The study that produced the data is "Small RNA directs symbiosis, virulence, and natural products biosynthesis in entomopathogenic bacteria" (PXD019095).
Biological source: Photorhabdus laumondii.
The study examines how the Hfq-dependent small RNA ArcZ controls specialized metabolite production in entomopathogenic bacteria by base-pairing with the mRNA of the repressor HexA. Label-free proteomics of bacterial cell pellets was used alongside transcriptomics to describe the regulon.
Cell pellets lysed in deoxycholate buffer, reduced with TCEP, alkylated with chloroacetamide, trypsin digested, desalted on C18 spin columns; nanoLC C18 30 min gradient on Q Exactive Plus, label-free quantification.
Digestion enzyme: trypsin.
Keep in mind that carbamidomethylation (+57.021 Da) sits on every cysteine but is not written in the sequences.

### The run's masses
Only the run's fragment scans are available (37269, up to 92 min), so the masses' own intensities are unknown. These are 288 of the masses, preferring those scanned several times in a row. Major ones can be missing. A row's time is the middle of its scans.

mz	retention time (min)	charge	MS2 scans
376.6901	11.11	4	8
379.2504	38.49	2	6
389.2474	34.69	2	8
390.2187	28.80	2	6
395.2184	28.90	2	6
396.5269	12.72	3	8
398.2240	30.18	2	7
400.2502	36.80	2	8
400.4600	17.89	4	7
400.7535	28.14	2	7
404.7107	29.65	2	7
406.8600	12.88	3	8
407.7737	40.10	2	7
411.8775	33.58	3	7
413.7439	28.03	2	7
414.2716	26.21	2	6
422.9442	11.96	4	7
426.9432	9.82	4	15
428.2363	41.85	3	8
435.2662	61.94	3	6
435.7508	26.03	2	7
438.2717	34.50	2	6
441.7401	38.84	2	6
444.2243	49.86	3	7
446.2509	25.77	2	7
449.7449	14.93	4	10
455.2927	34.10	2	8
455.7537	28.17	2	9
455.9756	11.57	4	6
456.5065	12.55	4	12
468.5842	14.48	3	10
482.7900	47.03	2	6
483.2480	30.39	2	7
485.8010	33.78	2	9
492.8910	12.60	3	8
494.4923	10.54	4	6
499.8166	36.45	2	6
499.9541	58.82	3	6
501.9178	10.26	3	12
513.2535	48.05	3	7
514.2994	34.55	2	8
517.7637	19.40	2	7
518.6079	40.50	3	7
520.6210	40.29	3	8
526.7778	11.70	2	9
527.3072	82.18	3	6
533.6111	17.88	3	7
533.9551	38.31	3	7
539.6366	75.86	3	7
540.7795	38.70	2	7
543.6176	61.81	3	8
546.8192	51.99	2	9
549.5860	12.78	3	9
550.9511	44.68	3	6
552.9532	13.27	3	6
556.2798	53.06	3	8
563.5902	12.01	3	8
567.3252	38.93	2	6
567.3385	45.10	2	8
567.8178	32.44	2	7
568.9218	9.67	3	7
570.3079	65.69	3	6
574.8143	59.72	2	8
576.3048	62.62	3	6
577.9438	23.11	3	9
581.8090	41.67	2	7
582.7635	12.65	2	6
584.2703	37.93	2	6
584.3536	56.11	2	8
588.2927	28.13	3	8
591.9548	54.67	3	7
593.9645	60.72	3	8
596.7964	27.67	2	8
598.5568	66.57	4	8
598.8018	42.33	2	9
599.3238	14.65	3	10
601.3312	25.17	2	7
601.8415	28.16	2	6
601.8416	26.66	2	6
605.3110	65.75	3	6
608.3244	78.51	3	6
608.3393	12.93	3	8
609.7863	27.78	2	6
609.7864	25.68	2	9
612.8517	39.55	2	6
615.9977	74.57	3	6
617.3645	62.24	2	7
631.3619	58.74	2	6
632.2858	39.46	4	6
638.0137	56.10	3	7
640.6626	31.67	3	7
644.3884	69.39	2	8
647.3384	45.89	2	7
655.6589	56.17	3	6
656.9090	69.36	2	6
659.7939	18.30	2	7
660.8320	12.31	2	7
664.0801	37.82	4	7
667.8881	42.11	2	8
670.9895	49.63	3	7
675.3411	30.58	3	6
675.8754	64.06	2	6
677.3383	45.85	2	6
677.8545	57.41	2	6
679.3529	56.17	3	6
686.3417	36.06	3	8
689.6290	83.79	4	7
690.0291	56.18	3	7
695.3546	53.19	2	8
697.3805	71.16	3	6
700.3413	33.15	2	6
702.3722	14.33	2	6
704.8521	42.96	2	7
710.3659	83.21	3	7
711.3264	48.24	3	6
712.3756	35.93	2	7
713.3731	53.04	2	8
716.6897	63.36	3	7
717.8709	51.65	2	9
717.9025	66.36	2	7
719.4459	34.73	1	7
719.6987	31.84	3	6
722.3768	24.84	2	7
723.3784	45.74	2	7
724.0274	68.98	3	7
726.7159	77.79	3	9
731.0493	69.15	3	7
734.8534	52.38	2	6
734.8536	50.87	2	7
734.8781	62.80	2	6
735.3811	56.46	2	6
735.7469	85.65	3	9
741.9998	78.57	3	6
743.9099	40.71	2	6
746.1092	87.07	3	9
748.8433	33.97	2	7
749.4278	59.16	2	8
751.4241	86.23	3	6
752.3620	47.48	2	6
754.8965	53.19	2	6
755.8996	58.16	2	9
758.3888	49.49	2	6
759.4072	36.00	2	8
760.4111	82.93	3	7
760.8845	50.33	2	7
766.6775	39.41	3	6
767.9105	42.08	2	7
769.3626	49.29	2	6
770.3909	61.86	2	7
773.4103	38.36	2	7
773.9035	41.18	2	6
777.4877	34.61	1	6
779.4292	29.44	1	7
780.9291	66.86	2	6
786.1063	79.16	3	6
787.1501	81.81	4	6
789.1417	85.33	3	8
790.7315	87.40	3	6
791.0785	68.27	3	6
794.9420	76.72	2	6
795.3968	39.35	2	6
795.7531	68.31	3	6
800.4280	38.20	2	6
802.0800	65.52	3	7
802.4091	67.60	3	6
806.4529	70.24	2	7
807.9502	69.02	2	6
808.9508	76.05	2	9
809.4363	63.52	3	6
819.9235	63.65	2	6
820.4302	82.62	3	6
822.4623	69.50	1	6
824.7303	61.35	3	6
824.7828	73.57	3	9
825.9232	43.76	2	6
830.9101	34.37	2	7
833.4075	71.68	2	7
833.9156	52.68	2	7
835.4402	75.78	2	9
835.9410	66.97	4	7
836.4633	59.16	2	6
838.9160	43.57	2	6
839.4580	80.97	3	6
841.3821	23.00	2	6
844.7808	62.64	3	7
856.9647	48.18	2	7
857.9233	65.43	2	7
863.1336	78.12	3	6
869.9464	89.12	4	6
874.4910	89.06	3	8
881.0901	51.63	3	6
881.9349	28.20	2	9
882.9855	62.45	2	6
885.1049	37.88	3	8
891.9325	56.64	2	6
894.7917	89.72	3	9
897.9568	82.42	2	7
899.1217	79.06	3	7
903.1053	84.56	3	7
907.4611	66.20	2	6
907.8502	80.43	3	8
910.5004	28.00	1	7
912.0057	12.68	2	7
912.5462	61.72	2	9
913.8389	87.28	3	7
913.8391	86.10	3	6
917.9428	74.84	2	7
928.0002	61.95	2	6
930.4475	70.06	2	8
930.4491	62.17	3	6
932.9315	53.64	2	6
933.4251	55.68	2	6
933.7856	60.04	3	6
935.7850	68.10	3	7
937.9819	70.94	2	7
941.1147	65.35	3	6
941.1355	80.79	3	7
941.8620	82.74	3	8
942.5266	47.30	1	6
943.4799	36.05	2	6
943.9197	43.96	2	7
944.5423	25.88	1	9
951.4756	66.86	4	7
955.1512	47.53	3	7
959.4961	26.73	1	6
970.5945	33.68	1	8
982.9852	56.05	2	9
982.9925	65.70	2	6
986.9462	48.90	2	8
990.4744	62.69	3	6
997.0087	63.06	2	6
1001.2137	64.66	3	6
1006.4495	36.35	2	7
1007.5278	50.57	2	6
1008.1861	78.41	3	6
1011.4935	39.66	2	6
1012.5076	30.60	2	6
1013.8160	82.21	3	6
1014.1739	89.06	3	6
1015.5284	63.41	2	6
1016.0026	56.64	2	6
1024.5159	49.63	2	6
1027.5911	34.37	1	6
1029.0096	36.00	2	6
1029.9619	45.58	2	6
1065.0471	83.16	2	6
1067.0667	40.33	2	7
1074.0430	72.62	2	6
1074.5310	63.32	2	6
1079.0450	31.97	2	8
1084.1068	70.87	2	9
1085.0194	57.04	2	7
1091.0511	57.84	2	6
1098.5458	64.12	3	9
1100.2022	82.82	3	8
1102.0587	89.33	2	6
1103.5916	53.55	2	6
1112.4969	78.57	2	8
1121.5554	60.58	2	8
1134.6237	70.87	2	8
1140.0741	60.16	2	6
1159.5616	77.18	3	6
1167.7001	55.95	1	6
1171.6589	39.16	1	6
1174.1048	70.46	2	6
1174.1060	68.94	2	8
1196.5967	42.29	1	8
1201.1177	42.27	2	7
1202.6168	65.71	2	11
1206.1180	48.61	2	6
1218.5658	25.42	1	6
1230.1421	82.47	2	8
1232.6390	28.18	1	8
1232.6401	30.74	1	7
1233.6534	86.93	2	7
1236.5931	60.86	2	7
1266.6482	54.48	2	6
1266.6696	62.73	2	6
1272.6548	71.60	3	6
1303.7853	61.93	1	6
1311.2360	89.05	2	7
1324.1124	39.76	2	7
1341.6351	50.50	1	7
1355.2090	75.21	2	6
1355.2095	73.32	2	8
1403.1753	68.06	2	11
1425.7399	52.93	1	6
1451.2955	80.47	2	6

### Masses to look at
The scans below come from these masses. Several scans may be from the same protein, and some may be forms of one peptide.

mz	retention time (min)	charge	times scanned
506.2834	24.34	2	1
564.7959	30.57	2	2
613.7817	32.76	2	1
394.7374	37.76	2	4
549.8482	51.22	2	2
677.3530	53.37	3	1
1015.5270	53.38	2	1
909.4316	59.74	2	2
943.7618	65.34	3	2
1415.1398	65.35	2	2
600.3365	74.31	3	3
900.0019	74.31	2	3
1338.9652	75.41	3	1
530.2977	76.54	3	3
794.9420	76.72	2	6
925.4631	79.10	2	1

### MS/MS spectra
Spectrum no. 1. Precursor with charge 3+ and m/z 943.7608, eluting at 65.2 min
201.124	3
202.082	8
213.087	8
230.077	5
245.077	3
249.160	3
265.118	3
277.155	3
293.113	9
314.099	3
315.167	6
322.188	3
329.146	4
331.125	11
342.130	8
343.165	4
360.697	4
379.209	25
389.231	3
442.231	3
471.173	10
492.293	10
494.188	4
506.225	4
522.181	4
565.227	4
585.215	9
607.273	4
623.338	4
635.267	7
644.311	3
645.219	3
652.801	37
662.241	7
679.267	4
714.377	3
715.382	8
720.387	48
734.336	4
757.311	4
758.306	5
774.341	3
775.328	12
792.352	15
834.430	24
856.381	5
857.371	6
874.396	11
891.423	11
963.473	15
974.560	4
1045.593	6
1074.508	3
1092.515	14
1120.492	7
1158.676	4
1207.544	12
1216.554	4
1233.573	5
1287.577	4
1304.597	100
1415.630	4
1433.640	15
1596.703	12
Peak annotations: y2+ +FR at 322.19; y3+ +G at 379.21; y4+ +L at 492.29; y5+ +M at 623.34; y6+ +P at 720.39; y6++ at 360.70; y7+ +N at 834.43; y8+ +E at 963.47; y9+ +E at 1092.52; y10+ +D at 1207.54; y11+ +P at 1304.60; y11++ at 652.80; y12+ +E at 1433.64; y13+ +Y at 1596.70; b2+ +SN at 202.08; b3+ +E at 331.13; b4+ +Y at 494.19; b5+ +A at 565.23; b6+ +N at 679.27; b7+ +L at 792.35; b8+ +V at 891.42; b11+ +GGD at 1120.49; b12+ +I at 1233.57; y9-H2O+ at 1074.51; y11-NH3+ at 1287.58; y12-H2O+ at 1415.63; b3-NH3+ at 314.10; b6-NH3+ at 662.24; b7-H2O+ at 774.34; b7-NH3+ at 775.33; b8-NH3+ at 874.40; b12-NH3+ at 1216.55; internal PD at 213.09; internal GGD at 230.08; internal DE at 245.08; internal IY-CO at 249.16; internal EY-CO at 265.12; internal IY at 277.16; internal EY at 293.11; internal VGGD at 329.15; internal EPD at 342.13; internal GGDI at 343.17; internal EPDE at 471.17; internal PDEEN at 585.22
What it could be:
#1 SNEYANLVGGDIYEPDEENPMLGFR, probability 0.99
Protein: Phosphoenolpyruvate synthase (ppsA, A0A6L9JID2)

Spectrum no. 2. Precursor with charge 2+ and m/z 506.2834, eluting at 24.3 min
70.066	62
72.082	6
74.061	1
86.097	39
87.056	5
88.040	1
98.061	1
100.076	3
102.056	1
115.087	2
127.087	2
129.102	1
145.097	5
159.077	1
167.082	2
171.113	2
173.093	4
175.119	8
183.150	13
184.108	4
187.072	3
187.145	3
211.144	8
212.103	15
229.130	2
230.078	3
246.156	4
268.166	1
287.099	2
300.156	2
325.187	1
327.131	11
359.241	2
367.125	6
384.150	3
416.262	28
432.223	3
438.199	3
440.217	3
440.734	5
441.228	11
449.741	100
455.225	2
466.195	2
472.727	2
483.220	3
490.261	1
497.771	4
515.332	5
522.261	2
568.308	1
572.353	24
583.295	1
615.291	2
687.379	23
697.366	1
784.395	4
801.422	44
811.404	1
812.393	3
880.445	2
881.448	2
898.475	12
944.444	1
Peak annotations: y1+ +R at 175.12; y2+ +A at 246.16; y3+ +L at 359.24; y4+ +G at 416.26; y5+ +V at 515.33; y6+ +G at 572.35; y7+ +D at 687.38; y8+ +N at 801.42; y9+ +P at 898.48; y9++ at 449.74; b2+ +LP at 211.14; b3+ +N at 325.19; b4+ +D at 440.22; y2-NH3+ at 229.13; y8-NH3+ at 784.40; y9-NH3+ at 881.45; y9-H2O++ at 440.73; y9-NH3++ at 441.23; a2+ at 183.15; parent-NH3++ at 497.77; internal GL at 171.11; internal PN-CO at 184.11; internal PN at 212.10; internal ND at 230.08; internal NDG at 287.10; internal PND at 327.13; internal PNDG at 384.15; internal PNDGV at 483.22; imm P at 70.07; imm V at 72.08; imm L/I at 86.10; imm N at 87.06; imm D at 88.04
What it could be:
#1 LPNDGVGLAR, probability 0.99
Protein: Phosphoenolpyruvate synthase (ppsA, A0A6L9JID2)

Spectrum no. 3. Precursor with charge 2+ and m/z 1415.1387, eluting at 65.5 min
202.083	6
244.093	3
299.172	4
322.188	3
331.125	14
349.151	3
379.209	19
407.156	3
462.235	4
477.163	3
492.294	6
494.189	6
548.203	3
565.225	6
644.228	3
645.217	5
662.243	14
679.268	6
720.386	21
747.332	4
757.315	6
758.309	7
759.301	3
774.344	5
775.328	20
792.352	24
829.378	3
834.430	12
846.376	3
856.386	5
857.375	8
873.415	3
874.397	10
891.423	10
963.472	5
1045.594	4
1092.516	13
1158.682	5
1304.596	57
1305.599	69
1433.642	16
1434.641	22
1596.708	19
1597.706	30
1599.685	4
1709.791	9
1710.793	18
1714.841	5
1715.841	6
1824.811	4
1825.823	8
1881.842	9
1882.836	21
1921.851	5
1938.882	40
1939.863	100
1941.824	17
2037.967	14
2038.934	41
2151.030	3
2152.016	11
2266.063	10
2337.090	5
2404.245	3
The same neutral mass as scan 1, at another charge and at about the same time. Shared peaks include that scan's y4+, y6+, y7+, y8+, y9+, y11+, y12+ and y13+.
Peak annotations: y2+ +FR at 322.19; y3+ +G at 379.21; y4+ +L at 492.29; y6+ +PM at 720.39; y7+ +N at 834.43; y8+ +E at 963.47; y9+ +E at 1092.52; y11+ +PD at 1304.60; y12+ +E at 1433.64; y13+ +Y at 1596.71; y14+ +I at 1709.79; y15+ +D at 1824.81; y16+ +G at 1881.84; y19+ +LVG at 2151.03; b2+ +SN at 202.08; b3+ +E at 331.13; b4+ +Y at 494.19; b5+ +A at 565.23; b6+ +N at 679.27; b7+ +L at 792.35; b8+ +V at 891.42; y17-NH3+ at 1921.85; y23-H2O++ at 1305.60; b4-NH3+ at 477.16; b5-NH3+ at 548.20; b6-NH3+ at 662.24; b7-H2O+ at 774.34; b7-NH3+ at 775.33; b8-H2O+ at 873.42; b8-NH3+ at 874.40; internal NE at 244.09; internal ANL at 299.17; internal YAN at 349.15; internal NEY at 407.16; internal YANL at 462.24; y12+ M+1 at 1434.64; y13+ M+1 at 1597.71; y15+ M+1 at 1825.82; y16+ M+1 at 1882.84
What it could be:
#1 SNEYANLVGGDIYEPDEENPMLGFR, probability 0.99
Protein: Phosphoenolpyruvate synthase (ppsA, A0A6L9JID2)

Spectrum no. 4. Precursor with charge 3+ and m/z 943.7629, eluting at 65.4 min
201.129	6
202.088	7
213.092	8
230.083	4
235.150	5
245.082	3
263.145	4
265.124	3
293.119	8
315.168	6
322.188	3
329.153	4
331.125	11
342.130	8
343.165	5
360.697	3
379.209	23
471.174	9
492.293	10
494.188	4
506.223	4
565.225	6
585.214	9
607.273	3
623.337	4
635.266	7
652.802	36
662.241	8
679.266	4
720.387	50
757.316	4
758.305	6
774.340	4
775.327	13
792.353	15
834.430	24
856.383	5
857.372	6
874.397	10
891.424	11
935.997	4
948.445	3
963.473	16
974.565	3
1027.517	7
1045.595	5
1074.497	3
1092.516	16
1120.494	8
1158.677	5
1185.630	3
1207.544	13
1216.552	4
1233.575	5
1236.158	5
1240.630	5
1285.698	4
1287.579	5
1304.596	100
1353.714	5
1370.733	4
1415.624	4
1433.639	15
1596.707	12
The same neutral mass as scan 3, in a different charge state and at about the same time. Shared peaks include that scan's y4+, y6+, y7+, y8+, y9+, y11+, y12+ and y13+.
Peak annotations: y2+ +FR at 322.19; y3+ +G at 379.21; y4+ +L at 492.29; y5+ +M at 623.34; y6+ +P at 720.39; y6++ at 360.70; y7+ +N at 834.43; y8+ +E at 963.47; y9+ +E at 1092.52; y10+ +D at 1207.54; y11+ +P at 1304.60; y11++ at 652.80; y12+ +E at 1433.64; y13+ +Y at 1596.71; b3+ +SNE at 331.13; b4+ +Y at 494.19; b5+ +A at 565.23; b6+ +N at 679.27; b7+ +L at 792.35; b8+ +V at 891.42; b9+ +G at 948.45; b11+ +GD at 1120.49; b12+ +I at 1233.58; y9-H2O+ at 1074.50; y11-NH3+ at 1287.58; y12-H2O+ at 1415.62; b6-NH3+ at 662.24; b7-H2O+ at 774.34; b7-NH3+ at 775.33; b8-NH3+ at 874.40; b12-NH3+ at 1216.55; internal EPD at 342.13; internal GGDI at 343.17; internal EPDE at 471.17; internal PDEEN at 585.21
What it could be:
#1 SNEYANLVGGDIYEPDEENPMLGFR, probability 0.99
Protein: Phosphoenolpyruvate synthase (ppsA, A0A6L9JID2)

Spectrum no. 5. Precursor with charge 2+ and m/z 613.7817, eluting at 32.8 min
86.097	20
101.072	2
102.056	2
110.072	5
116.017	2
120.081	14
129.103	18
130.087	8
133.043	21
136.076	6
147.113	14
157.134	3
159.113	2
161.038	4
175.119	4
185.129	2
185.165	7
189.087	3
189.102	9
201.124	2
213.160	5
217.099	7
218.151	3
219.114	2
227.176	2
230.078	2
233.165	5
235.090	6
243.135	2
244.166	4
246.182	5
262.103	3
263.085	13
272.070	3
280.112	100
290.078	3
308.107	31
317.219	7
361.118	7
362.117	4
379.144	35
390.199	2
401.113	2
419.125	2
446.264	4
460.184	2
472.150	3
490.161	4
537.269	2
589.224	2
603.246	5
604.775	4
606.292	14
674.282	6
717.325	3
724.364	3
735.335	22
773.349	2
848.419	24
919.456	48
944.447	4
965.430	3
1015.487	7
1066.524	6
Peak annotations: y1+ +K at 147.11; y2+ +V at 246.18; y3+ +A at 317.22; y4+ +E at 446.26; y5+ +C at 606.29; y6+ +E at 735.34; y7+ +L at 848.42; y8+ +A at 919.46; y9+ +F at 1066.52; b2+ +CF at 308.11; b3+ +A at 379.14; y1-H2O+ at 129.10; y1-NH3+ at 130.09; y6-H2O+ at 717.33; a1+ at 133.04; a2+ at 280.11; parent-H2O++ at 604.78; internal AL-CO at 157.13; internal AL at 185.13; internal FA at 219.11; internal LE at 243.14; internal EC-H2O at 272.07; internal EC at 290.08; internal CEA at 361.12; internal ECE-H2O at 401.11; internal ECE at 419.13; internal CEAV at 460.18; internal ECEA at 490.16; imm L/I at 86.10; imm E at 102.06; imm F at 120.08; internal CEA M+1 at 362.12
What it could be:
#1 CFALECEAVK, probability 0.99
Protein: Phosphoenolpyruvate synthase (ppsA, A0A6L9JID2)

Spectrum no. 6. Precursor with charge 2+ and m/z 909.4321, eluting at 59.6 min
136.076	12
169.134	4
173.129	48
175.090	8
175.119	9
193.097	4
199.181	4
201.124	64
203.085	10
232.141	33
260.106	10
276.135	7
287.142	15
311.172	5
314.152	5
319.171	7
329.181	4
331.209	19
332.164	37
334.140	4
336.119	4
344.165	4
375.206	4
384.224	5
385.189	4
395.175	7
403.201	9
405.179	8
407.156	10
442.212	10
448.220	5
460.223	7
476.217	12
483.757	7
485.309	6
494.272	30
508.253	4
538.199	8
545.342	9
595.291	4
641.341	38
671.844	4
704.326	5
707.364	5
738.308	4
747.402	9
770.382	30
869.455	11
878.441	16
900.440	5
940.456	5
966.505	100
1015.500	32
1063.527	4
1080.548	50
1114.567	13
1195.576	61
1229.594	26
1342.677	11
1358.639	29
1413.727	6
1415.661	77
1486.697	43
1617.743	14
Peak annotations: y1+ +R at 175.12; y2+ +G at 232.14; y3+ +V at 331.21; y4+ +Y at 494.27; y5+ +F at 641.34; y6+ +E at 770.38; y7+ +V at 869.46; y8+ +P at 966.51; y8++ at 483.76; y9+ +N at 1080.55; y10+ +D at 1195.58; y11+ +Y at 1358.64; y12+ +G at 1415.66; y13+ +A at 1486.70; y14+ +M at 1617.74; b2+ +SL at 201.12; b3+ +M at 332.16; b4+ +A at 403.20; b5+ +G at 460.22; b7+ +YD at 738.31; y9-NH3+ at 1063.53; b3-H2O+ at 314.15; b4-H2O+ at 385.19; b5-H2O+ at 442.21; a2+ at 173.13; a4+ at 375.21; internal MA-CO at 175.09; internal MA at 203.09; internal MAG at 260.11; internal NPV at 311.17; internal GYD at 336.12; internal AGYD at 407.16; imm Y at 136.08
What it could be:
#1 SLMAGYDNPVEFYVGR, probability 0.99
Protein: Phosphoenolpyruvate synthase (ppsA, A0A6L9JID2)

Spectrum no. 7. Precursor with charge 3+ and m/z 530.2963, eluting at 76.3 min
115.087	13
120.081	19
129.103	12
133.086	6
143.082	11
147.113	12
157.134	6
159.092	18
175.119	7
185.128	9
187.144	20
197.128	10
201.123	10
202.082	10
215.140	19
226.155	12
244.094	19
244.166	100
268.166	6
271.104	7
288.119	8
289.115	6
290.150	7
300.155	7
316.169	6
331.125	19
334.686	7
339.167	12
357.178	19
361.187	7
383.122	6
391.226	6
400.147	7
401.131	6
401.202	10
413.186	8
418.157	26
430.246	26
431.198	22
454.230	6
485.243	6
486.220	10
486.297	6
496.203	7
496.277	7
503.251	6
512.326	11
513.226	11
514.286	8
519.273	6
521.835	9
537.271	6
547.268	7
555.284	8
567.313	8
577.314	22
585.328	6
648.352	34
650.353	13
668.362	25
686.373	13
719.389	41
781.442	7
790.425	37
Peak annotations: y1+ +K at 147.11; y2+ +P at 244.17; y3+ +W at 430.25; y4+ +F at 577.31; y5+ +A at 648.35; y6+ +A at 719.39; y7+ +A at 790.43; b2+ +LT at 215.14; b4+ +EG at 401.20; b5+ +I at 514.29; b6+ +A at 585.33; b7+ +T at 686.37; y1-H2O+ at 129.10; y2-H2O+ at 226.16; y5-NH3++ at 316.17; b2-H2O+ at 197.13; b5-H2O+ at 496.28; b6-H2O+ at 567.31; b7-H2O+ at 668.36; b8-H2O+ at 781.44; a2+ at 187.14; a5+ at 486.30; internal AA-CO at 115.09; internal AA at 143.08; internal IA-CO at 157.13; internal IA at 185.13; internal TEG at 288.12; internal AAF at 290.15; internal EGI at 300.16; internal AAAF at 361.19; imm F at 120.08; imm W at 159.09
What it could be:
#1 LTEGIATLAAAFWPK, probability 0.99
Protein: Phosphoenolpyruvate synthase (ppsA, A0A6L9JID2)

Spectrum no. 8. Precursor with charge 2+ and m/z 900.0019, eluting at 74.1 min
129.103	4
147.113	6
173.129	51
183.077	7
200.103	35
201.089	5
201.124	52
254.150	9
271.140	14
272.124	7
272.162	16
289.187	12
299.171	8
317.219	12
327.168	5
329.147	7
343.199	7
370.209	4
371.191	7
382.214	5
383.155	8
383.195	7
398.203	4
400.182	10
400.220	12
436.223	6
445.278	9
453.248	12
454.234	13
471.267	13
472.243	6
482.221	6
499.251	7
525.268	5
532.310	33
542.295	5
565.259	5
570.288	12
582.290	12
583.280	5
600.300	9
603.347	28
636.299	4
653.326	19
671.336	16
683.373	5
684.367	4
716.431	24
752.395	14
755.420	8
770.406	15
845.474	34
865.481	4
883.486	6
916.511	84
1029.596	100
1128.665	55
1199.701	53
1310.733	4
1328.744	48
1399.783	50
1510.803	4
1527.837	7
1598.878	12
Peak annotations: y1+ +K at 147.11; y3+ +GL at 317.22; y4+ +Q at 445.28; y5+ +S at 532.31; y6+ +A at 603.35; y7+ +L at 716.43; y8+ +E at 845.47; y9+ +A at 916.51; y10+ +I at 1029.60; y11+ +V at 1128.67; y12+ +A at 1199.70; y13+ +E at 1328.74; y14+ +A at 1399.78; y15+ +Q at 1527.84; y16+ +A at 1598.88; b2+ +TV at 201.12; b3+ +A at 272.16; b4+ +Q at 400.22; b6+ +AE at 600.30; b7+ +A at 671.34; b8+ +V at 770.41; b9+ +I at 883.49; y1-H2O+ at 129.10; y13-H2O+ at 1310.73; y15-NH3+ at 1510.80; y15-H2O++ at 755.42; b3-H2O+ at 254.15; b4-NH3+ at 383.20; b5-H2O+ at 453.25; b5-NH3+ at 454.23; b6-H2O+ at 582.29; b7-H2O+ at 653.33; b8-H2O+ at 752.40; b9-H2O+ at 865.48; a2+ at 173.13; internal AE-H2O at 183.08; internal AQ at 200.10; internal AE at 201.09; internal AQA at 271.14; internal AEA at 272.12; internal VAQ at 299.17; internal QAE at 329.15; internal VAQA at 370.21; internal AEAV at 371.19; internal AQAE at 400.18
What it could be:
#1 TVAQAEAVIAELASQGLK, probability 0.99
Protein: Phosphoenolpyruvate synthase (ppsA, A0A6L9JID2)

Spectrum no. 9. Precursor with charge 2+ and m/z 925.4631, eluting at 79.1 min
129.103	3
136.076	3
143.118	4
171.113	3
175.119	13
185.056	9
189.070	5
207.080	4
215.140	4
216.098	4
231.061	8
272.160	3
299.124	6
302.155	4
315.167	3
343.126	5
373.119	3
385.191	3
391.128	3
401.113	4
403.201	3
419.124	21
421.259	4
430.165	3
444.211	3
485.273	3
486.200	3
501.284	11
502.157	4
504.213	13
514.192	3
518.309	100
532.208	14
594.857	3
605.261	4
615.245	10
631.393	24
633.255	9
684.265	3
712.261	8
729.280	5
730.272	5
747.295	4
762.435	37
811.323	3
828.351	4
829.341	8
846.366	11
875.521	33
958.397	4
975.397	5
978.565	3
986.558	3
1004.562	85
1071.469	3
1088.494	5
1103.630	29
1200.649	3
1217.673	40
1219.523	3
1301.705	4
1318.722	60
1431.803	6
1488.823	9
Peak annotations: y1+ +R at 175.12; y3+ +FV at 421.26; y4+ +P at 518.31; y5+ +I at 631.39; y6+ +M at 762.44; y7+ +I at 875.52; y8+ +E at 1004.56; y9+ +V at 1103.63; y10+ +N at 1217.67; y11+ +T at 1318.72; y12+ +L at 1431.80; y13+ +G at 1488.82; b2+ +N[Deamidated]D at 231.06; b4+ +MG at 419.12; b5+ +L at 532.21; b6+ +T at 633.26; b7+ +N at 747.30; b8+ +V at 846.37; b10+ +EI at 1088.49; y4-NH3+ at 501.28; y8-H2O+ at 986.56; y10-NH3+ at 1200.65; y11-NH3+ at 1301.71; b4-H2O+ at 401.11; b5-H2O+ at 514.19; b6-H2O+ at 615.25; b7-NH3+ at 730.27; b8-H2O+ at 828.35; b8-NH3+ at 829.34; b10-NH3+ at 1071.47; a4+ at 391.13; a5+ at 504.21; a6+ at 605.26; internal GL-CO at 143.12; internal GL at 171.11; internal MG at 189.07; internal LT at 215.14; internal TN at 216.10; internal GLT at 272.16; internal MGL at 302.16; internal TNV at 315.17; internal MGLT at 403.20; internal TNVE at 444.21
What it could be:
#1 N[Deamidated]DMGLTNVEIMIPFVR, probability 0.99
Protein: Phosphoenolpyruvate synthase (ppsA, A0A6L9JID2)

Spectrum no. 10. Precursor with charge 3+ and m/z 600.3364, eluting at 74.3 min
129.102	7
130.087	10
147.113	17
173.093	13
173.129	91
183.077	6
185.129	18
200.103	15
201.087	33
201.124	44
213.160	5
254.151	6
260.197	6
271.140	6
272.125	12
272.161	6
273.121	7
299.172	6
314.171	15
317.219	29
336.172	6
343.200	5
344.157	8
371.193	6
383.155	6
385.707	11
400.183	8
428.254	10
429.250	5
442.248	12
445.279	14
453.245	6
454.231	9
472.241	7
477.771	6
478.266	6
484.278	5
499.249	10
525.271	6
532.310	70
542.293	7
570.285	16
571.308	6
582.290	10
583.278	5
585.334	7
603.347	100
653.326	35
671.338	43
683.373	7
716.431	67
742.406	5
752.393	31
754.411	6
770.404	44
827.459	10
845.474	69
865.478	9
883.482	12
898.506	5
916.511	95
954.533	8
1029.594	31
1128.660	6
Same neutral mass as scan 8, in a different charge state and at about the same time. Shared peaks include scan 8's y4+, y5+, y6+, y7+, y8+, y9+, y10+ and y11+.
Peak annotations: y1+ +K at 147.11; y2+ +L at 260.20; y3+ +G at 317.22; y4+ +Q at 445.28; y5+ +S at 532.31; y6+ +A at 603.35; y7+ +L at 716.43; y8+ +E at 845.47; y9+ +A at 916.51; y10+ +I at 1029.59; y11+ +V at 1128.66; b2+ +TV at 201.12; b3+ +A at 272.16; b7+ at 671.34; b8+ +V at 770.40; b9+ +I at 883.48; b10+ +A at 954.53; y1-H2O+ at 129.10; y1-NH3+ at 130.09; y4-NH3+ at 428.25; y6-H2O+ at 585.33; y8-H2O+ at 827.46; y9-H2O+ at 898.51; b3-H2O+ at 254.15; b5-H2O+ at 453.25; b5-NH3+ at 454.23; b6-H2O+ at 582.29; b6-NH3+ at 583.28; b7-H2O+ at 653.33; b8-H2O+ at 752.39; b9-H2O+ at 865.48; a2+ at 173.13; a8+ at 742.41; internal AE-CO at 173.09; internal AE-H2O at 183.08; internal IA at 185.13; internal AQ at 200.10; internal AE at 201.09; internal VI at 213.16; internal AQA at 271.14; internal AEA at 272.13; internal SQG at 273.12; internal VAQ at 299.17; internal IAE at 314.17; internal ASQG at 344.16; internal AEAV at 371.19; internal AQAE at 400.18; y4-NH3+ M+1 at 429.25
What it could be:
#1 TVAQAEAVIAELASQGLK, probability 0.99
Protein: Phosphoenolpyruvate synthase (ppsA, A0A6L9JID2)

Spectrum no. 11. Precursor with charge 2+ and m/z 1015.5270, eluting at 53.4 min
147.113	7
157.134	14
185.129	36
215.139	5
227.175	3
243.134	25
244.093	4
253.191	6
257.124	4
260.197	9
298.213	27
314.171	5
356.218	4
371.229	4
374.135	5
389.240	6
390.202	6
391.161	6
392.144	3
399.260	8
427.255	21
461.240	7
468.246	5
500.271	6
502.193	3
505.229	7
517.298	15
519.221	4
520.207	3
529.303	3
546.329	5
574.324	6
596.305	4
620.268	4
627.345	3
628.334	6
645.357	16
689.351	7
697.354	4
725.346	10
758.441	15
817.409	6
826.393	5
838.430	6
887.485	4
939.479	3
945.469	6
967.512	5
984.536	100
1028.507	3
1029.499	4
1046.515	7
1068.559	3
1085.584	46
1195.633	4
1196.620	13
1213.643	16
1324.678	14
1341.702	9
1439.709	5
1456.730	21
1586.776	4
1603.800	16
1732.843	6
Peak annotations: y1+ +K at 147.11; y2+ +I at 260.20; y3+ +E at 389.24; y4+ +Q at 517.30; y5+ +Q at 645.36; y6+ +L at 758.44; y7+ +E at 887.49; y8+ +P at 984.54; y9+ +T at 1085.58; y10+ +Q at 1213.64; y11+ +Q at 1341.70; y12+ +D at 1456.73; y13+ +F at 1603.80; y14+ +E at 1732.84; b2+ +AL at 185.13; b3+ +L at 298.21; b4+ +E at 427.26; b5+ +F at 574.32; b6+ +D at 689.35; b7+ +Q at 817.41; b8+ +Q at 945.47; b9+ +T at 1046.52; y3-H2O+ at 371.23; y4-NH3+ at 500.27; y5-H2O+ at 627.35; y5-NH3+ at 628.33; y8-NH3+ at 967.51; y9-NH3+ at 1068.56; y10-H2O+ at 1195.63; y10-NH3+ at 1196.62; y11-NH3+ at 1324.68; y12-NH3+ at 1439.71; y13-NH3+ at 1586.78; b9-H2O+ at 1028.51; a2+ at 157.13; a4+ at 399.26; a5+ at 546.33; internal LE-CO at 215.14; internal LL at 227.18; internal LE at 243.13; internal DQ at 244.09; internal QQ at 257.12; internal LLE at 356.22; internal EFD-H2O at 374.14; internal LEF at 390.20; internal FDQ at 391.16; internal EFD at 392.14; internal PELQ at 468.25; internal LEFD at 505.23; internal FDQQ at 519.22; internal EFDQ at 520.21; internal PELQQ at 596.31; internal PELQQE at 725.35; b9-H2O+ M+1 at 1029.50
What it could be:
#1 ALLEFDQQTPELQQEIK, probability 0.99
Protein: Phosphoenolpyruvate synthase (ppsA, A0A6L9JID2)

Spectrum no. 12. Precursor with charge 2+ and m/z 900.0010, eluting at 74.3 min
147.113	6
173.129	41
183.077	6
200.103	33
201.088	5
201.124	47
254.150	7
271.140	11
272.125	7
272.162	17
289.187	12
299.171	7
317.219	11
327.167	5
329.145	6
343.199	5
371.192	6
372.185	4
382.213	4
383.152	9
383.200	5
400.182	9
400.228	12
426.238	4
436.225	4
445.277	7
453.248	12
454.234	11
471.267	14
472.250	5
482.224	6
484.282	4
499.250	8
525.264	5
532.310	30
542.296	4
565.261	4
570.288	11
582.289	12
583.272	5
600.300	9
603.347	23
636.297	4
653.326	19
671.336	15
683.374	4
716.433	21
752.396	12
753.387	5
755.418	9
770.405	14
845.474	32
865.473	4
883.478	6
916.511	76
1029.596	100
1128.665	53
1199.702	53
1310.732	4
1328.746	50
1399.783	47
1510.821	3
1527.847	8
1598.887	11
The same neutral mass as scan 10, in a different charge state and at about the same time. Recurring here: that scan's y4+, y5+, y6+, y7+, y8+, y9+, y10+ and y11+.
Peak annotations: y1+ +K at 147.11; y3+ +GL at 317.22; y4+ +Q at 445.28; y5+ +S at 532.31; y6+ +A at 603.35; y7+ +L at 716.43; y8+ +E at 845.47; y9+ +A at 916.51; y10+ +I at 1029.60; y11+ +V at 1128.67; y12+ +A at 1199.70; y13+ +E at 1328.75; y14+ +A at 1399.78; y15+ +Q at 1527.85; y16+ +A at 1598.89; b2+ +TV at 201.12; b3+ +A at 272.16; b6+ +QAE at 600.30; b7+ +A at 671.34; b8+ +V at 770.41; y13-H2O+ at 1310.73; y15-NH3+ at 1510.82; y15-H2O++ at 755.42; b3-H2O+ at 254.15; b4-H2O+ at 382.21; b5-H2O+ at 453.25; b5-NH3+ at 454.23; b6-H2O+ at 582.29; b6-NH3+ at 583.27; b7-H2O+ at 653.33; b8-H2O+ at 752.40; b9-H2O+ at 865.47; a2+ at 173.13; internal AE-H2O at 183.08; internal AQ at 200.10; internal AE at 201.09; internal AQA at 271.14; internal AEA at 272.13; internal VAQ at 299.17; internal QAE at 329.15; internal AEAV at 371.19; internal AQAE at 400.18; b8-H2O+ M+1 at 753.39
What it could be:
#1 TVAQAEAVIAELASQGLK, probability 0.99
Protein: Phosphoenolpyruvate synthase (ppsA, A0A6L9JID2)

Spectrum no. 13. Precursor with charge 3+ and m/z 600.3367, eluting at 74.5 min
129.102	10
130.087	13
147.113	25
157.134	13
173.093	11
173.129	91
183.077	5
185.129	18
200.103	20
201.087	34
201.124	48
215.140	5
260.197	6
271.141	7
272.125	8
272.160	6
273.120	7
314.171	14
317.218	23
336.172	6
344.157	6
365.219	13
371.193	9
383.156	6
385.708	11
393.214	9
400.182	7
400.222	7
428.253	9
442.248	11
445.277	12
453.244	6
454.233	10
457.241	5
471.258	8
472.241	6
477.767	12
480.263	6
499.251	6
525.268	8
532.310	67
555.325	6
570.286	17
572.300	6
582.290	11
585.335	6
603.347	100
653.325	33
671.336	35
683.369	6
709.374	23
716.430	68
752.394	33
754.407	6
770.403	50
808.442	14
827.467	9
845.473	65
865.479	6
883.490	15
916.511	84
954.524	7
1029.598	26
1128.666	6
The same neutral mass as scan 12, in a different charge state and at about the same time. The peaks in common include that scan's y4+, y5+, y6+, y7+, y8+, y9+, y10+ and y11+.
Peak annotations: y1+ +K at 147.11; y2+ +L at 260.20; y3+ +G at 317.22; y4+ +Q at 445.28; y5+ +S at 532.31; y6+ +A at 603.35; y7+ +L at 716.43; y8+ +E at 845.47; y9+ +A at 916.51; y10+ +I at 1029.60; y11+ +V at 1128.67; b2+ +TV at 201.12; b3+ +A at 272.16; b4+ +Q at 400.22; b5+ +A at 471.26; b7+ +EA at 671.34; b8+ +V at 770.40; b9+ +I at 883.49; b10+ +A at 954.52; y1-H2O+ at 129.10; y1-NH3+ at 130.09; y4-NH3+ at 428.25; y6-H2O+ at 585.34; y8-H2O+ at 827.47; b5-H2O+ at 453.24; b5-NH3+ at 454.23; b6-H2O+ at 582.29; b7-H2O+ at 653.33; b8-H2O+ at 752.39; b9-H2O+ at 865.48; a2+ at 173.13; internal IA-CO at 157.13; internal AE-CO at 173.09; internal AE-H2O at 183.08; internal IA at 185.13; internal AQ at 200.10; internal AE at 201.09; internal AQA at 271.14; internal AEA at 272.13; internal SQG at 273.12; internal IAE at 314.17; internal ASQG at 344.16; internal AEAV at 371.19; internal AQAE at 400.18
What it could be:
#1 TVAQAEAVIAELASQGLK, probability 0.99
Protein: Phosphoenolpyruvate synthase (ppsA, A0A6L9JID2)

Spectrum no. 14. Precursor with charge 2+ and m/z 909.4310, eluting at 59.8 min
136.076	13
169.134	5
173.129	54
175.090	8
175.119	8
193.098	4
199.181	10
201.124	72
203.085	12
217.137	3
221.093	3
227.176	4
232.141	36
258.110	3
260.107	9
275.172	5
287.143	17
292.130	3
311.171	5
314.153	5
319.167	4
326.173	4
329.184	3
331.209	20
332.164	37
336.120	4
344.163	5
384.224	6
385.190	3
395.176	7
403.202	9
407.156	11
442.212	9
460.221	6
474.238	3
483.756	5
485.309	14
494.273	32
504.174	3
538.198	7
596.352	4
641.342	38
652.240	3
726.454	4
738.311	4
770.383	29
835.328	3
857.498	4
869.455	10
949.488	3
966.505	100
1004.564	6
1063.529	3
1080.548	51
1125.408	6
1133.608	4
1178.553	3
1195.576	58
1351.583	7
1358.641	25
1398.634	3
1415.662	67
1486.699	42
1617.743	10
The same precursor as scan 6 and at about the same time. Shared peaks include scan 6's y8+, y8++, y9+, y10+, y11+, y12+, y13+ and y14+.
Peak annotations: y1+ +R at 175.12; y2+ +G at 232.14; y3+ +V at 331.21; y4+ +Y at 494.27; y5+ +F at 641.34; y6+ +E at 770.38; y7+ +V at 869.46; y8+ +P at 966.51; y8++ at 483.76; y9+ +N at 1080.55; y10+ +D at 1195.58; y11+ +Y at 1358.64; y12+ +G at 1415.66; y13+ +A at 1486.70; y14+ +M at 1617.74; b2+ +SL at 201.12; b3+ +M at 332.16; b4+ +A at 403.20; b5+ +G at 460.22; b7+ +YD at 738.31; y8-NH3+ at 949.49; y9-NH3+ at 1063.53; y10-NH3+ at 1178.55; y12-NH3+ at 1398.63; b3-H2O+ at 314.15; b4-H2O+ at 385.19; b5-H2O+ at 442.21; b8-NH3+ at 835.33; a2+ at 173.13; internal MA-CO at 175.09; internal GY-CO at 193.10; internal MA at 203.09; internal GY at 221.09; internal MAG at 260.11; internal AGY at 292.13; internal NPV at 311.17; internal PVE at 326.17; internal GYD at 336.12; internal AGYD at 407.16; imm Y at 136.08
What it could be:
#1 SLMAGYDNPVEFYVGR, probability 0.99
Protein: Phosphoenolpyruvate synthase (ppsA, A0A6L9JID2)

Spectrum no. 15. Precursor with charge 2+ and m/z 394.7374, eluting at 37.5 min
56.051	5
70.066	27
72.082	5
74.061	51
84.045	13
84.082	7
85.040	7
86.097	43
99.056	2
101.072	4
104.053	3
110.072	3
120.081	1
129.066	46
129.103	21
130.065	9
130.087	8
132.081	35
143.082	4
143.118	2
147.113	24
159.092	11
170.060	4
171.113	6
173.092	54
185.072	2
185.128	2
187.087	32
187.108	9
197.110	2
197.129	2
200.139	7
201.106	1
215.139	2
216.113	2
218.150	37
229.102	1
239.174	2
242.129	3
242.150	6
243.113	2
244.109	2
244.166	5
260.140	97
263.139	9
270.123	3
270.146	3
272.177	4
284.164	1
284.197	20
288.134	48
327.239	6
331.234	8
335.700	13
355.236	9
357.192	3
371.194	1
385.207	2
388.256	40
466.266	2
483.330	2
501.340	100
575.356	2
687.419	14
Peak annotations: y1+ +K at 147.11; y2+ +A at 218.15; y3+ +L at 331.23; y4+ +G at 388.26; y5+ +L at 501.34; y6+ +W at 687.42; b2+ +TW at 288.13; y1-H2O+ at 129.10; y1-NH3+ at 130.09; y2-H2O+ at 200.14; y6-NH3++ at 335.70; b2-H2O+ at 270.12; a1+ at 74.06; a2+ at 260.14; internal LG-CO at 143.12; internal LG at 171.11; internal LA at 185.13; internal GLA at 242.15; internal LGL at 284.20; internal LGLA at 355.24; internal WLG at 357.19; imm K-NH3 at 84.08; imm L/I at 86.10; imm W at 159.09
What it could be:
#1 TWLGLAK, probability 0.99
Protein: Phosphoenolpyruvate synthase (ppsA, A0A6L9JID2)

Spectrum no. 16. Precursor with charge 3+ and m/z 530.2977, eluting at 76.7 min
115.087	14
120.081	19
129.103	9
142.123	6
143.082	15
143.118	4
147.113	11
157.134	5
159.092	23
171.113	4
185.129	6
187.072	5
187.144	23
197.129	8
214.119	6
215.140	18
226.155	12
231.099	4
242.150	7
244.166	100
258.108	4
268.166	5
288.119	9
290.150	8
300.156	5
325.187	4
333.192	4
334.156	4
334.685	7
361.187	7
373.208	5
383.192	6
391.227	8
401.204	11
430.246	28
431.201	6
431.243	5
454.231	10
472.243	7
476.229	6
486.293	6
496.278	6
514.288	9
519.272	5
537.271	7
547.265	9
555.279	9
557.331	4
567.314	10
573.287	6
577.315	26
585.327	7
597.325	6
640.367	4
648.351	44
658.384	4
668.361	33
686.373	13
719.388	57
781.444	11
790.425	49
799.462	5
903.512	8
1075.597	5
The same precursor as scan 7 and at about the same time. Recurring here: that scan's b7+, y1+, y2+, y3+, y4+, y5+, y6+ and y7+.
Peak annotations: y1+ +K at 147.11; y2+ +P at 244.17; y3+ +W at 430.25; y4+ +F at 577.32; y5+ +A at 648.35; y6+ +A at 719.39; y7+ +A at 790.43; y8+ +L at 903.51; y10+ +AT at 1075.60; b2+ +LT at 215.14; b4+ +EG at 401.20; b5+ +I at 514.29; b6+ +A at 585.33; b7+ +T at 686.37; b8+ +L at 799.46; y1-H2O+ at 129.10; y2-H2O+ at 226.16; b2-H2O+ at 197.13; b4-H2O+ at 383.19; b5-H2O+ at 496.28; b6-H2O+ at 567.31; b7-H2O+ at 668.36; b8-H2O+ at 781.44; a2+ at 187.14; a4+ at 373.21; a5+ at 486.29; a6+ at 557.33; a7+ at 658.38; internal AA-CO at 115.09; internal AA at 143.08; internal GI-CO at 143.12; internal IA-CO at 157.13; internal GI at 171.11; internal IA at 185.13; internal EG at 187.07; internal AAA at 214.12; internal TE at 231.10; internal GIA at 242.15; internal TEG at 288.12; internal AAF at 290.15; internal EGI at 300.16; internal FW at 334.16; internal AAAF at 361.19; internal AAFW at 476.23; imm F at 120.08; imm W at 159.09; y3+ M+1 at 431.24
What it could be:
#1 LTEGIATLAAAFWPK, probability 0.99
Protein: Phosphoenolpyruvate synthase (ppsA, A0A6L9JID2)

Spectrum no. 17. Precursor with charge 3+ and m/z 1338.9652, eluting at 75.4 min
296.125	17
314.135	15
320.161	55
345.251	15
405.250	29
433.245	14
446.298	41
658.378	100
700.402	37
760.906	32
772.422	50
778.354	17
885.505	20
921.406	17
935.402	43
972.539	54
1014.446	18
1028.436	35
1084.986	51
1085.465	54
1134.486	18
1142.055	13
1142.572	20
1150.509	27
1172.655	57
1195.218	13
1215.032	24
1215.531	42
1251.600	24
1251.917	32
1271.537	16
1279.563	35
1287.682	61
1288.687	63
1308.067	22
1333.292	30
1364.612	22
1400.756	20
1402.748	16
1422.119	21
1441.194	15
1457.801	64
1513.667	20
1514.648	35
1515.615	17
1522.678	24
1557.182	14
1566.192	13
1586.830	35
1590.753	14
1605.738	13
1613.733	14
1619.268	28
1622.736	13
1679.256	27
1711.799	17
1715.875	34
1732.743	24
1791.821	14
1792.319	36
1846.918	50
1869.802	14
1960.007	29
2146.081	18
Peak annotations: y3+ +VVK at 345.25; y4+ +T at 446.30; y6+ +PD at 658.38; y7+ +N at 772.42; y8+ +L at 885.51; y9+ +S at 972.54; y11+ +SL at 1172.66; y12+ +D at 1287.68; y13+ +I at 1400.76; y14+ +G at 1457.80; y15+ +E at 1586.83; y16+ +E at 1715.88; y17+ +M at 1846.92; y18+ +L at 1960.01; y19+ +W at 2146.08; y25++ at 1441.19; y28++ +PSD at 1590.75; y29++ +G at 1619.27; y31++ +GQ at 1711.80; y32++ +C at 1791.82; y34+++ +GI at 1251.60; b3+ +YVG at 320.16; b4+ +I at 433.25; b7+ +CGQ at 778.35; b11+ at 1134.49; b12+ +H at 1271.54; b14+ +QD at 1514.65; b16+ +FA at 1732.74; b17+ +H at 1869.80; b17++ at 935.40; b18++ +W at 1028.44; b19++ +L at 1084.99; b20++ +M at 1150.51; b21++ +E at 1215.03; b22++ +E at 1279.56; b23++ +G at 1308.07; b24++ +I at 1364.61; b25++ +D at 1422.12; b30++ at 1679.26; b27-NH3++ at 1513.67; b28-NH3++ at 1557.18; b29-NH3++ at 1613.73; a4+ at 405.25; parent-NH3+++ at 1333.29; internal PDT-H2O at 296.13; internal PDT at 314.14; b21++ M+1 at 1215.53; y34+++ M+1 at 1251.92; y12+ M+1 at 1288.69; y32++ M+1 at 1792.32
What it could be:
#1 YVGICGQGPSDHQDFAHWLMEEGIDSLSLNPDTVVK, probability 0.99
Protein: Phosphoenolpyruvate synthase (ppsA, A0A6L9JID2)

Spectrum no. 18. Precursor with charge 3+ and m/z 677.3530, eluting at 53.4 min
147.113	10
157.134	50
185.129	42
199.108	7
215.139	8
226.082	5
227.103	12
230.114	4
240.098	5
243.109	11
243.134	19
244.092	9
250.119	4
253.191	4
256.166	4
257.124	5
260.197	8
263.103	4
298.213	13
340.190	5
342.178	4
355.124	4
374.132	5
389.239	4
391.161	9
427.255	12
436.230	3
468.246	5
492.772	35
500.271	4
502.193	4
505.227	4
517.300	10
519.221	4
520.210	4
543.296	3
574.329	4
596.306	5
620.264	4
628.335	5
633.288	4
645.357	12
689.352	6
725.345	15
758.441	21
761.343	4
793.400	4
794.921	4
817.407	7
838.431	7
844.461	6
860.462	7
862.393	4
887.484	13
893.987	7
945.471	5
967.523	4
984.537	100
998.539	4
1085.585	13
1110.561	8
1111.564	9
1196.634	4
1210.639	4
The same neutral mass as scan 11, at another charge and at about the same time. Recurring here: scan 11's y2+, y3+, y4+, y5+, y6+, y7+, y8+ and y9+.
Peak annotations: y1+ +K at 147.11; y2+ +I at 260.20; y3+ +E at 389.24; y4+ +Q at 517.30; y5+ +Q at 645.36; y6+ +L at 758.44; y7+ +E at 887.48; y8+ +P at 984.54; y8++ at 492.77; y9+ +T at 1085.59; y9++ at 543.30; b2+ +AL at 185.13; b3+ +L at 298.21; b4+ +E at 427.26; b5+ +F at 574.33; b6+ +D at 689.35; b7+ +Q at 817.41; b8+ +Q at 945.47; y4-NH3+ at 500.27; y5-NH3+ at 628.34; y13-H2O++ at 793.40; a2+ at 157.13; internal TP at 199.11; internal LE-CO at 215.14; internal PE at 227.10; internal QT at 230.11; internal LE at 243.13; internal DQ at 244.09; internal QQ at 257.12; internal FD at 263.10; internal PEL at 340.19; internal FDQ at 391.16; internal PELQ at 468.25; internal LEFD at 505.23; internal FDQQ at 519.22; internal EFDQ at 520.21; internal PELQQ at 596.31; internal PELQQE at 725.35
What it could be:
#1 ALLEFDQQTPELQQEIK, probability 0.99
Protein: Phosphoenolpyruvate synthase (ppsA, A0A6L9JID2)
Probable co-eluting peptide: NQVVIGAHVSYPDLVGFGR, 3+, precursor 676.69. Ions: b2+ at 243.11; b3+ at 342.18; y4+ at 436.23; y8+ at 860.46; y10+ at 1110.56

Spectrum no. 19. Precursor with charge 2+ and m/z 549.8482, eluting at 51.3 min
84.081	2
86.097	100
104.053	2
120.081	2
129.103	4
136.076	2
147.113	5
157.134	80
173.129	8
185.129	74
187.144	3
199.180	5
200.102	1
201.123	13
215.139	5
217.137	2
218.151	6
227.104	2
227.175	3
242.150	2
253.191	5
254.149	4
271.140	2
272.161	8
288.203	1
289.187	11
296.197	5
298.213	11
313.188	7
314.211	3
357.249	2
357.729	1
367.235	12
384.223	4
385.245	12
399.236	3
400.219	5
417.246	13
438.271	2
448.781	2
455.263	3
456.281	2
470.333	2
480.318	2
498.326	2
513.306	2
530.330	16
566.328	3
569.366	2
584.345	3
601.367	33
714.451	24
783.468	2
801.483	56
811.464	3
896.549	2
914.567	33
Peak annotations: y1+ +K at 147.11; y2+ +A at 218.15; y3+ +A at 289.19; y4+ +Q at 417.25; y5+ +I at 530.33; y6+ +A at 601.37; y7+ +L at 714.45; y7++ at 357.73; y8+ +S at 801.48; y9+ +L at 914.57; b2+ +AL at 185.13; b3+ +L at 298.21; b4+ +S at 385.25; b5+ +L at 498.33; b6+ +A at 569.37; y1-H2O+ at 129.10; y2-NH3+ at 201.12; y3-NH3+ at 272.16; y4-H2O+ at 399.24; y4-NH3+ at 400.22; y5-NH3+ at 513.31; y6-NH3+ at 584.35; y8-H2O+ at 783.47; y9-H2O+ at 896.55; y9-H2O++ at 448.78; b4-H2O+ at 367.24; b5-H2O+ at 480.32; a2+ at 157.13; a4+ at 357.25; a5+ at 470.33; internal LL-CO at 199.18; internal QA at 200.10; internal LL at 227.18; internal IQ at 242.15; internal QAA at 271.14; internal LLS-H2O at 296.20; internal AIQ at 313.19; internal LLS at 314.21; internal AIQA at 384.22; imm K-NH3 at 84.08; imm L/I at 86.10
What it could be:
#1 ALLSLAIQAAK, probability 0.99
Protein: Phosphoenolpyruvate synthase (ppsA, A0A6L9JID2)

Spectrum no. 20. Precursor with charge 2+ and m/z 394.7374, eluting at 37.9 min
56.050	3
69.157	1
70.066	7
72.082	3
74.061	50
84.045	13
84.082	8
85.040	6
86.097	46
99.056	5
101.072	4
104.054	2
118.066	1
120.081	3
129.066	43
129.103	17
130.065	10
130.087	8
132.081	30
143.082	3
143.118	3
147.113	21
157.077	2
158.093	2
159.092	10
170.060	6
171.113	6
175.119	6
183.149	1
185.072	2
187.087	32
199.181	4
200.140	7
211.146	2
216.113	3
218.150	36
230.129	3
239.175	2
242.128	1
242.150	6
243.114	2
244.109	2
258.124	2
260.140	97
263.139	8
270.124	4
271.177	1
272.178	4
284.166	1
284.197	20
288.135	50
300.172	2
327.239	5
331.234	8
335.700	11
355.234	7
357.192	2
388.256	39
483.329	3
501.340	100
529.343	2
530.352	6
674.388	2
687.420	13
The same precursor as scan 15 and at about the same time. Shared peaks include that scan's b2+, y1+, y2+, y3+, y4+, y5+ and y6+.
Peak annotations: y1+ +K at 147.11; y2+ +A at 218.15; y3+ +L at 331.23; y4+ +G at 388.26; y5+ +L at 501.34; y6+ +W at 687.42; b2+ +TW at 288.14; y1-H2O+ at 129.10; y1-NH3+ at 130.09; y2-H2O+ at 200.14; y6-NH3++ at 335.70; b2-H2O+ at 270.12; a1+ at 74.06; a2+ at 260.14; internal LG-CO at 143.12; internal LG at 171.11; internal GLA at 242.15; internal WL-CO at 272.18; internal LGL at 284.20; internal WL at 300.17; internal LGLA at 355.23; internal WLG at 357.19; imm K-NH3 at 84.08; imm L/I at 86.10; imm W at 159.09
What it could be:
#1 TWLGLAK, probability 0.99
Protein: Phosphoenolpyruvate synthase (ppsA, A0A6L9JID2)

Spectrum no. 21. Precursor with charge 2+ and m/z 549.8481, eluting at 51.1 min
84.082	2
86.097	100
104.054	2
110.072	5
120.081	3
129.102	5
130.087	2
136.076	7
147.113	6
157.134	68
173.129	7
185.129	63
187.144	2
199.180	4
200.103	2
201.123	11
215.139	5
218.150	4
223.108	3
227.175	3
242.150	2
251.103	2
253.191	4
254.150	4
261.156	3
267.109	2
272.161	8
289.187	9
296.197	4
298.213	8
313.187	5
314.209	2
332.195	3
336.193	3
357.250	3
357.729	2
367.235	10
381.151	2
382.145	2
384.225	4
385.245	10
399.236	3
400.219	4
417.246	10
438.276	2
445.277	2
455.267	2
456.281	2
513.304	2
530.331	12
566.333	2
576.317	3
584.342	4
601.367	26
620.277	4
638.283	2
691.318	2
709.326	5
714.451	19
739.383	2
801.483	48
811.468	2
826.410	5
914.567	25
The same precursor as scan 19 and at about the same time. Shared peaks include that scan's y3+, y4+, y5+, y6+, y7+, y7++, y8+ and y9+.
Peak annotations: y1+ +K at 147.11; y2+ +A at 218.15; y3+ +A at 289.19; y4+ +Q at 417.25; y5+ +I at 530.33; y6+ +A at 601.37; y7+ +L at 714.45; y7++ at 357.73; y8+ +S at 801.48; y9+ +L at 914.57; b2+ +AL at 185.13; b3+ +L at 298.21; b4+ +S at 385.25; y1-H2O+ at 129.10; y1-NH3+ at 130.09; y2-NH3+ at 201.12; y3-NH3+ at 272.16; y4-H2O+ at 399.24; y4-NH3+ at 400.22; y5-NH3+ at 513.30; y6-NH3+ at 584.34; b4-H2O+ at 367.24; a2+ at 157.13; a4+ at 357.25; internal LL-CO at 199.18; internal QA at 200.10; internal LL at 227.18; internal IQ at 242.15; internal LLS-H2O at 296.20; internal AIQ at 313.19; internal LLS at 314.21; internal AIQA at 384.23; imm K-NH3 at 84.08; imm L/I at 86.10
What it could be:
#1 ALLSLAIQAAK, probability 0.99
Protein: Phosphoenolpyruvate synthase (ppsA, A0A6L9JID2)

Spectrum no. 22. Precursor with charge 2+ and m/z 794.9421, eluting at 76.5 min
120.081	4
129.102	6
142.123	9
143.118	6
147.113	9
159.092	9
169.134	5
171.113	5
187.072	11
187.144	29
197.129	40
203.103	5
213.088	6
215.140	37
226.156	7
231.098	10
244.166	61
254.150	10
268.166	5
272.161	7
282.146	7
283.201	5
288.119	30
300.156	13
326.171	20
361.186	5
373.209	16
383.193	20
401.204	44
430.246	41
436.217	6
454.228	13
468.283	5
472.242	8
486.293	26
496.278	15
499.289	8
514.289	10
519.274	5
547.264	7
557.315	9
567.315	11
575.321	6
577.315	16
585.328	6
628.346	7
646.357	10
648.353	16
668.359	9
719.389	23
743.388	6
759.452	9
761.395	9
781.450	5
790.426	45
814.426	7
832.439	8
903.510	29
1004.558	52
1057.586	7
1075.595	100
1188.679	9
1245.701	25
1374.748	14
Same neutral mass as scan 16, in a different charge state and at about the same time. Shared peaks include that scan's y2+, y3+, y4+, y5+, y6+, y7+, y8+ and y10+.
Peak annotations: y1+ +K at 147.11; y2+ +P at 244.17; y3+ +W at 430.25; y4+ +F at 577.32; y5+ +A at 648.35; y6+ +A at 719.39; y7+ +A at 790.43; y8+ +L at 903.51; y9+ +T at 1004.56; y10+ +A at 1075.60; y11+ +I at 1188.68; y12+ +G at 1245.70; y13+ +E at 1374.75; b2+ +LT at 215.14; b4+ +EG at 401.20; b5+ +I at 514.29; b6+ +A at 585.33; y1-H2O+ at 129.10; y2-H2O+ at 226.16; y10-H2O+ at 1057.59; b2-H2O+ at 197.13; b3-H2O+ at 326.17; b4-H2O+ at 383.19; b5-H2O+ at 496.28; b6-H2O+ at 567.32; b7-H2O+ at 668.36; b8-H2O+ at 781.45; a2+ at 187.14; a4+ at 373.21; a5+ at 486.29; internal GI-CO at 143.12; internal GI at 171.11; internal EG at 187.07; internal TE-CO at 203.10; internal TE-H2O at 213.09; internal TE at 231.10; internal EGI-H2O at 282.15; internal TEG at 288.12; internal EGI at 300.16; internal AAAF at 361.19; imm F at 120.08; imm W at 159.09
What it could be:
#1 LTEGIATLAAAFWPK, probability 0.99
Protein: Phosphoenolpyruvate synthase (ppsA, A0A6L9JID2)

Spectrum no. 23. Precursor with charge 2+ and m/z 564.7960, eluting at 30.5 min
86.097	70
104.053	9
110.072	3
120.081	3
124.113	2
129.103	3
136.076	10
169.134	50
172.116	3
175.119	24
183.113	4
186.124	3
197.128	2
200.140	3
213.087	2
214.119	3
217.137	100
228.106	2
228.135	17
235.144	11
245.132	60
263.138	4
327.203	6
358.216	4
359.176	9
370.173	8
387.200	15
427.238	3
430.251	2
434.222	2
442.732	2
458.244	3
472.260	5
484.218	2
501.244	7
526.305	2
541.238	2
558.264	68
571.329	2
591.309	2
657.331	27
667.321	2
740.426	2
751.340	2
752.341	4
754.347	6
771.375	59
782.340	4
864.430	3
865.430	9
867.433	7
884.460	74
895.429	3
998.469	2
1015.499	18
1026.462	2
Peak annotations: y1+ +R at 175.12; y3+ +PD at 387.20; y4+ +N at 501.24; y5+ +G at 558.26; y6+ +V at 657.33; y7+ +N at 771.38; y8+ +L at 884.46; y8++ at 442.73; y9+ +M at 1015.50; b2+ +IM at 245.13; b3+ +L at 358.22; b4+ +N at 472.26; b5+ +V at 571.33; y3-NH3+ at 370.17; y4-NH3+ at 484.22; y5-NH3+ at 541.24; y7-NH3+ at 754.35; y8-NH3+ at 867.43; y8-NH3++ at 434.22; y9-NH3+ at 998.47; a2+ at 217.14; internal NV-CO at 186.12; internal LN-CO at 200.14; internal PD at 213.09; internal NV at 214.12; internal LN at 228.14; internal LNV at 327.20; internal MLN at 359.18; internal MLNV at 458.24; imm L/I at 86.10; imm M at 104.05
What it could be:
#1 IMLNVGNPDR, probability 0.99
Protein: Phosphoenolpyruvate synthase (ppsA, A0A6L9JID2)

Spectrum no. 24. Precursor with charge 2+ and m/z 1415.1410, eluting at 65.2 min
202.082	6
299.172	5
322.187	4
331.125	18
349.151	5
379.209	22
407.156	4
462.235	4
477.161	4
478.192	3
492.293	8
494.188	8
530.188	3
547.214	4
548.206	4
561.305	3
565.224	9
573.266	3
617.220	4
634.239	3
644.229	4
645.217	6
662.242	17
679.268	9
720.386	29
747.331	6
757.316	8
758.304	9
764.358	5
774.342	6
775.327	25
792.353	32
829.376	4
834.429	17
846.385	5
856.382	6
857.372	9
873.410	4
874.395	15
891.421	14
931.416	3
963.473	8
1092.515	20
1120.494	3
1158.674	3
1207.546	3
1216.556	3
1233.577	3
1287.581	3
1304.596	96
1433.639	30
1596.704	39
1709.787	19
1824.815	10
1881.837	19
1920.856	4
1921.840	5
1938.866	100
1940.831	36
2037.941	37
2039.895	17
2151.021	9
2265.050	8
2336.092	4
The same neutral mass as scan 4, in a different charge state and at about the same time. Shared peaks include scan 4's y6+, y7+, y8+, y9+, y10+, y11+, y12+ and y13+.
Peak annotations: y2+ +FR at 322.19; y3+ +G at 379.21; y4+ +L at 492.29; y6+ +PM at 720.39; y7+ +N at 834.43; y8+ +E at 963.47; y9+ +E at 1092.52; y10+ +D at 1207.55; y11+ +P at 1304.60; y12+ +E at 1433.64; y13+ +Y at 1596.70; y14+ +I at 1709.79; y15+ +D at 1824.82; y16+ +G at 1881.84; y17+ +G at 1938.87; y18+ +V at 2037.94; y19+ +L at 2151.02; y20+ +N at 2265.05; y21+ +A at 2336.09; b2+ +SN at 202.08; b3+ +E at 331.13; b4+ +Y at 494.19; b5+ +A at 565.22; b6+ +N at 679.27; b7+ +L at 792.35; b8+ +V at 891.42; b11+ +GGD at 1120.49; b12+ +I at 1233.58; y14-H2O++ at 846.39; y17-H2O+ at 1920.86; y17-NH3+ at 1921.84; b4-NH3+ at 477.16; b5-H2O+ at 547.21; b6-NH3+ at 662.24; b7-H2O+ at 774.34; b7-NH3+ at 775.33; b8-H2O+ at 873.41; b8-NH3+ at 874.40; b9-NH3+ at 931.42; b12-NH3+ at 1216.56; a7+ at 764.36; internal ANL at 299.17; internal YAN at 349.15; internal NEY at 407.16; internal YANL at 462.24; internal NEYA at 478.19
What it could be:
#1 SNEYANLVGGDIYEPDEENPMLGFR, probability 0.99
Protein: Phosphoenolpyruvate synthase (ppsA, A0A6L9JID2)

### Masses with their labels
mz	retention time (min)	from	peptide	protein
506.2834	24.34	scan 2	LPNDGVGLAR	ppsA
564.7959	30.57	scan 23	IMLNVGNPDR	ppsA
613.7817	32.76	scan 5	CFALECEAVK	ppsA
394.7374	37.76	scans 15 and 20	TWLGLAK	ppsA
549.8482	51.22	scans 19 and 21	ALLSLAIQAAK	ppsA
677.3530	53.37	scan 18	ALLEFDQQTPELQQEIK	ppsA
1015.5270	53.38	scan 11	ALLEFDQQTPELQQEIK	ppsA
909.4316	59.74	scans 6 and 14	SLMAGYDNPVEFYVGR	ppsA
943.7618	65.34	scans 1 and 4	SNEYANLVGGDIYEPDEENPMLGFR	ppsA
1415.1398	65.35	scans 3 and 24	SNEYANLVGGDIYEPDEENPMLGFR	ppsA
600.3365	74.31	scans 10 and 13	TVAQAEAVIAELASQGLK	ppsA
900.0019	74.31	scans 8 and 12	TVAQAEAVIAELASQGLK	ppsA
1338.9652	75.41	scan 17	YVGICGQGPSDHQDFAHWLMEEGIDSLSLNPDTVVK	ppsA
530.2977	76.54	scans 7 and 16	LTEGIATLAAAFWPK	ppsA
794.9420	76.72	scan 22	LTEGIATLAAAFWPK	ppsA
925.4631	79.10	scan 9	N[Deamidated]DMGLTNVEIMIPFVR	ppsA

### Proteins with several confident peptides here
- Scans 1, 2, 3, 4, 5, 6, 7, 8, 9, 10, 11, 12, 13, 14, 15, 16, 17, 18, 19, 20, 21, 22, 23 and 24: 12 peptides of Phosphoenolpyruvate synthase (ppsA, A0A6L9JID2). These scans cover residues 487-496, 503-512, 527-574, 585-609, 622-631, 635-668, 733-743 and 748-790 of its 792 residues.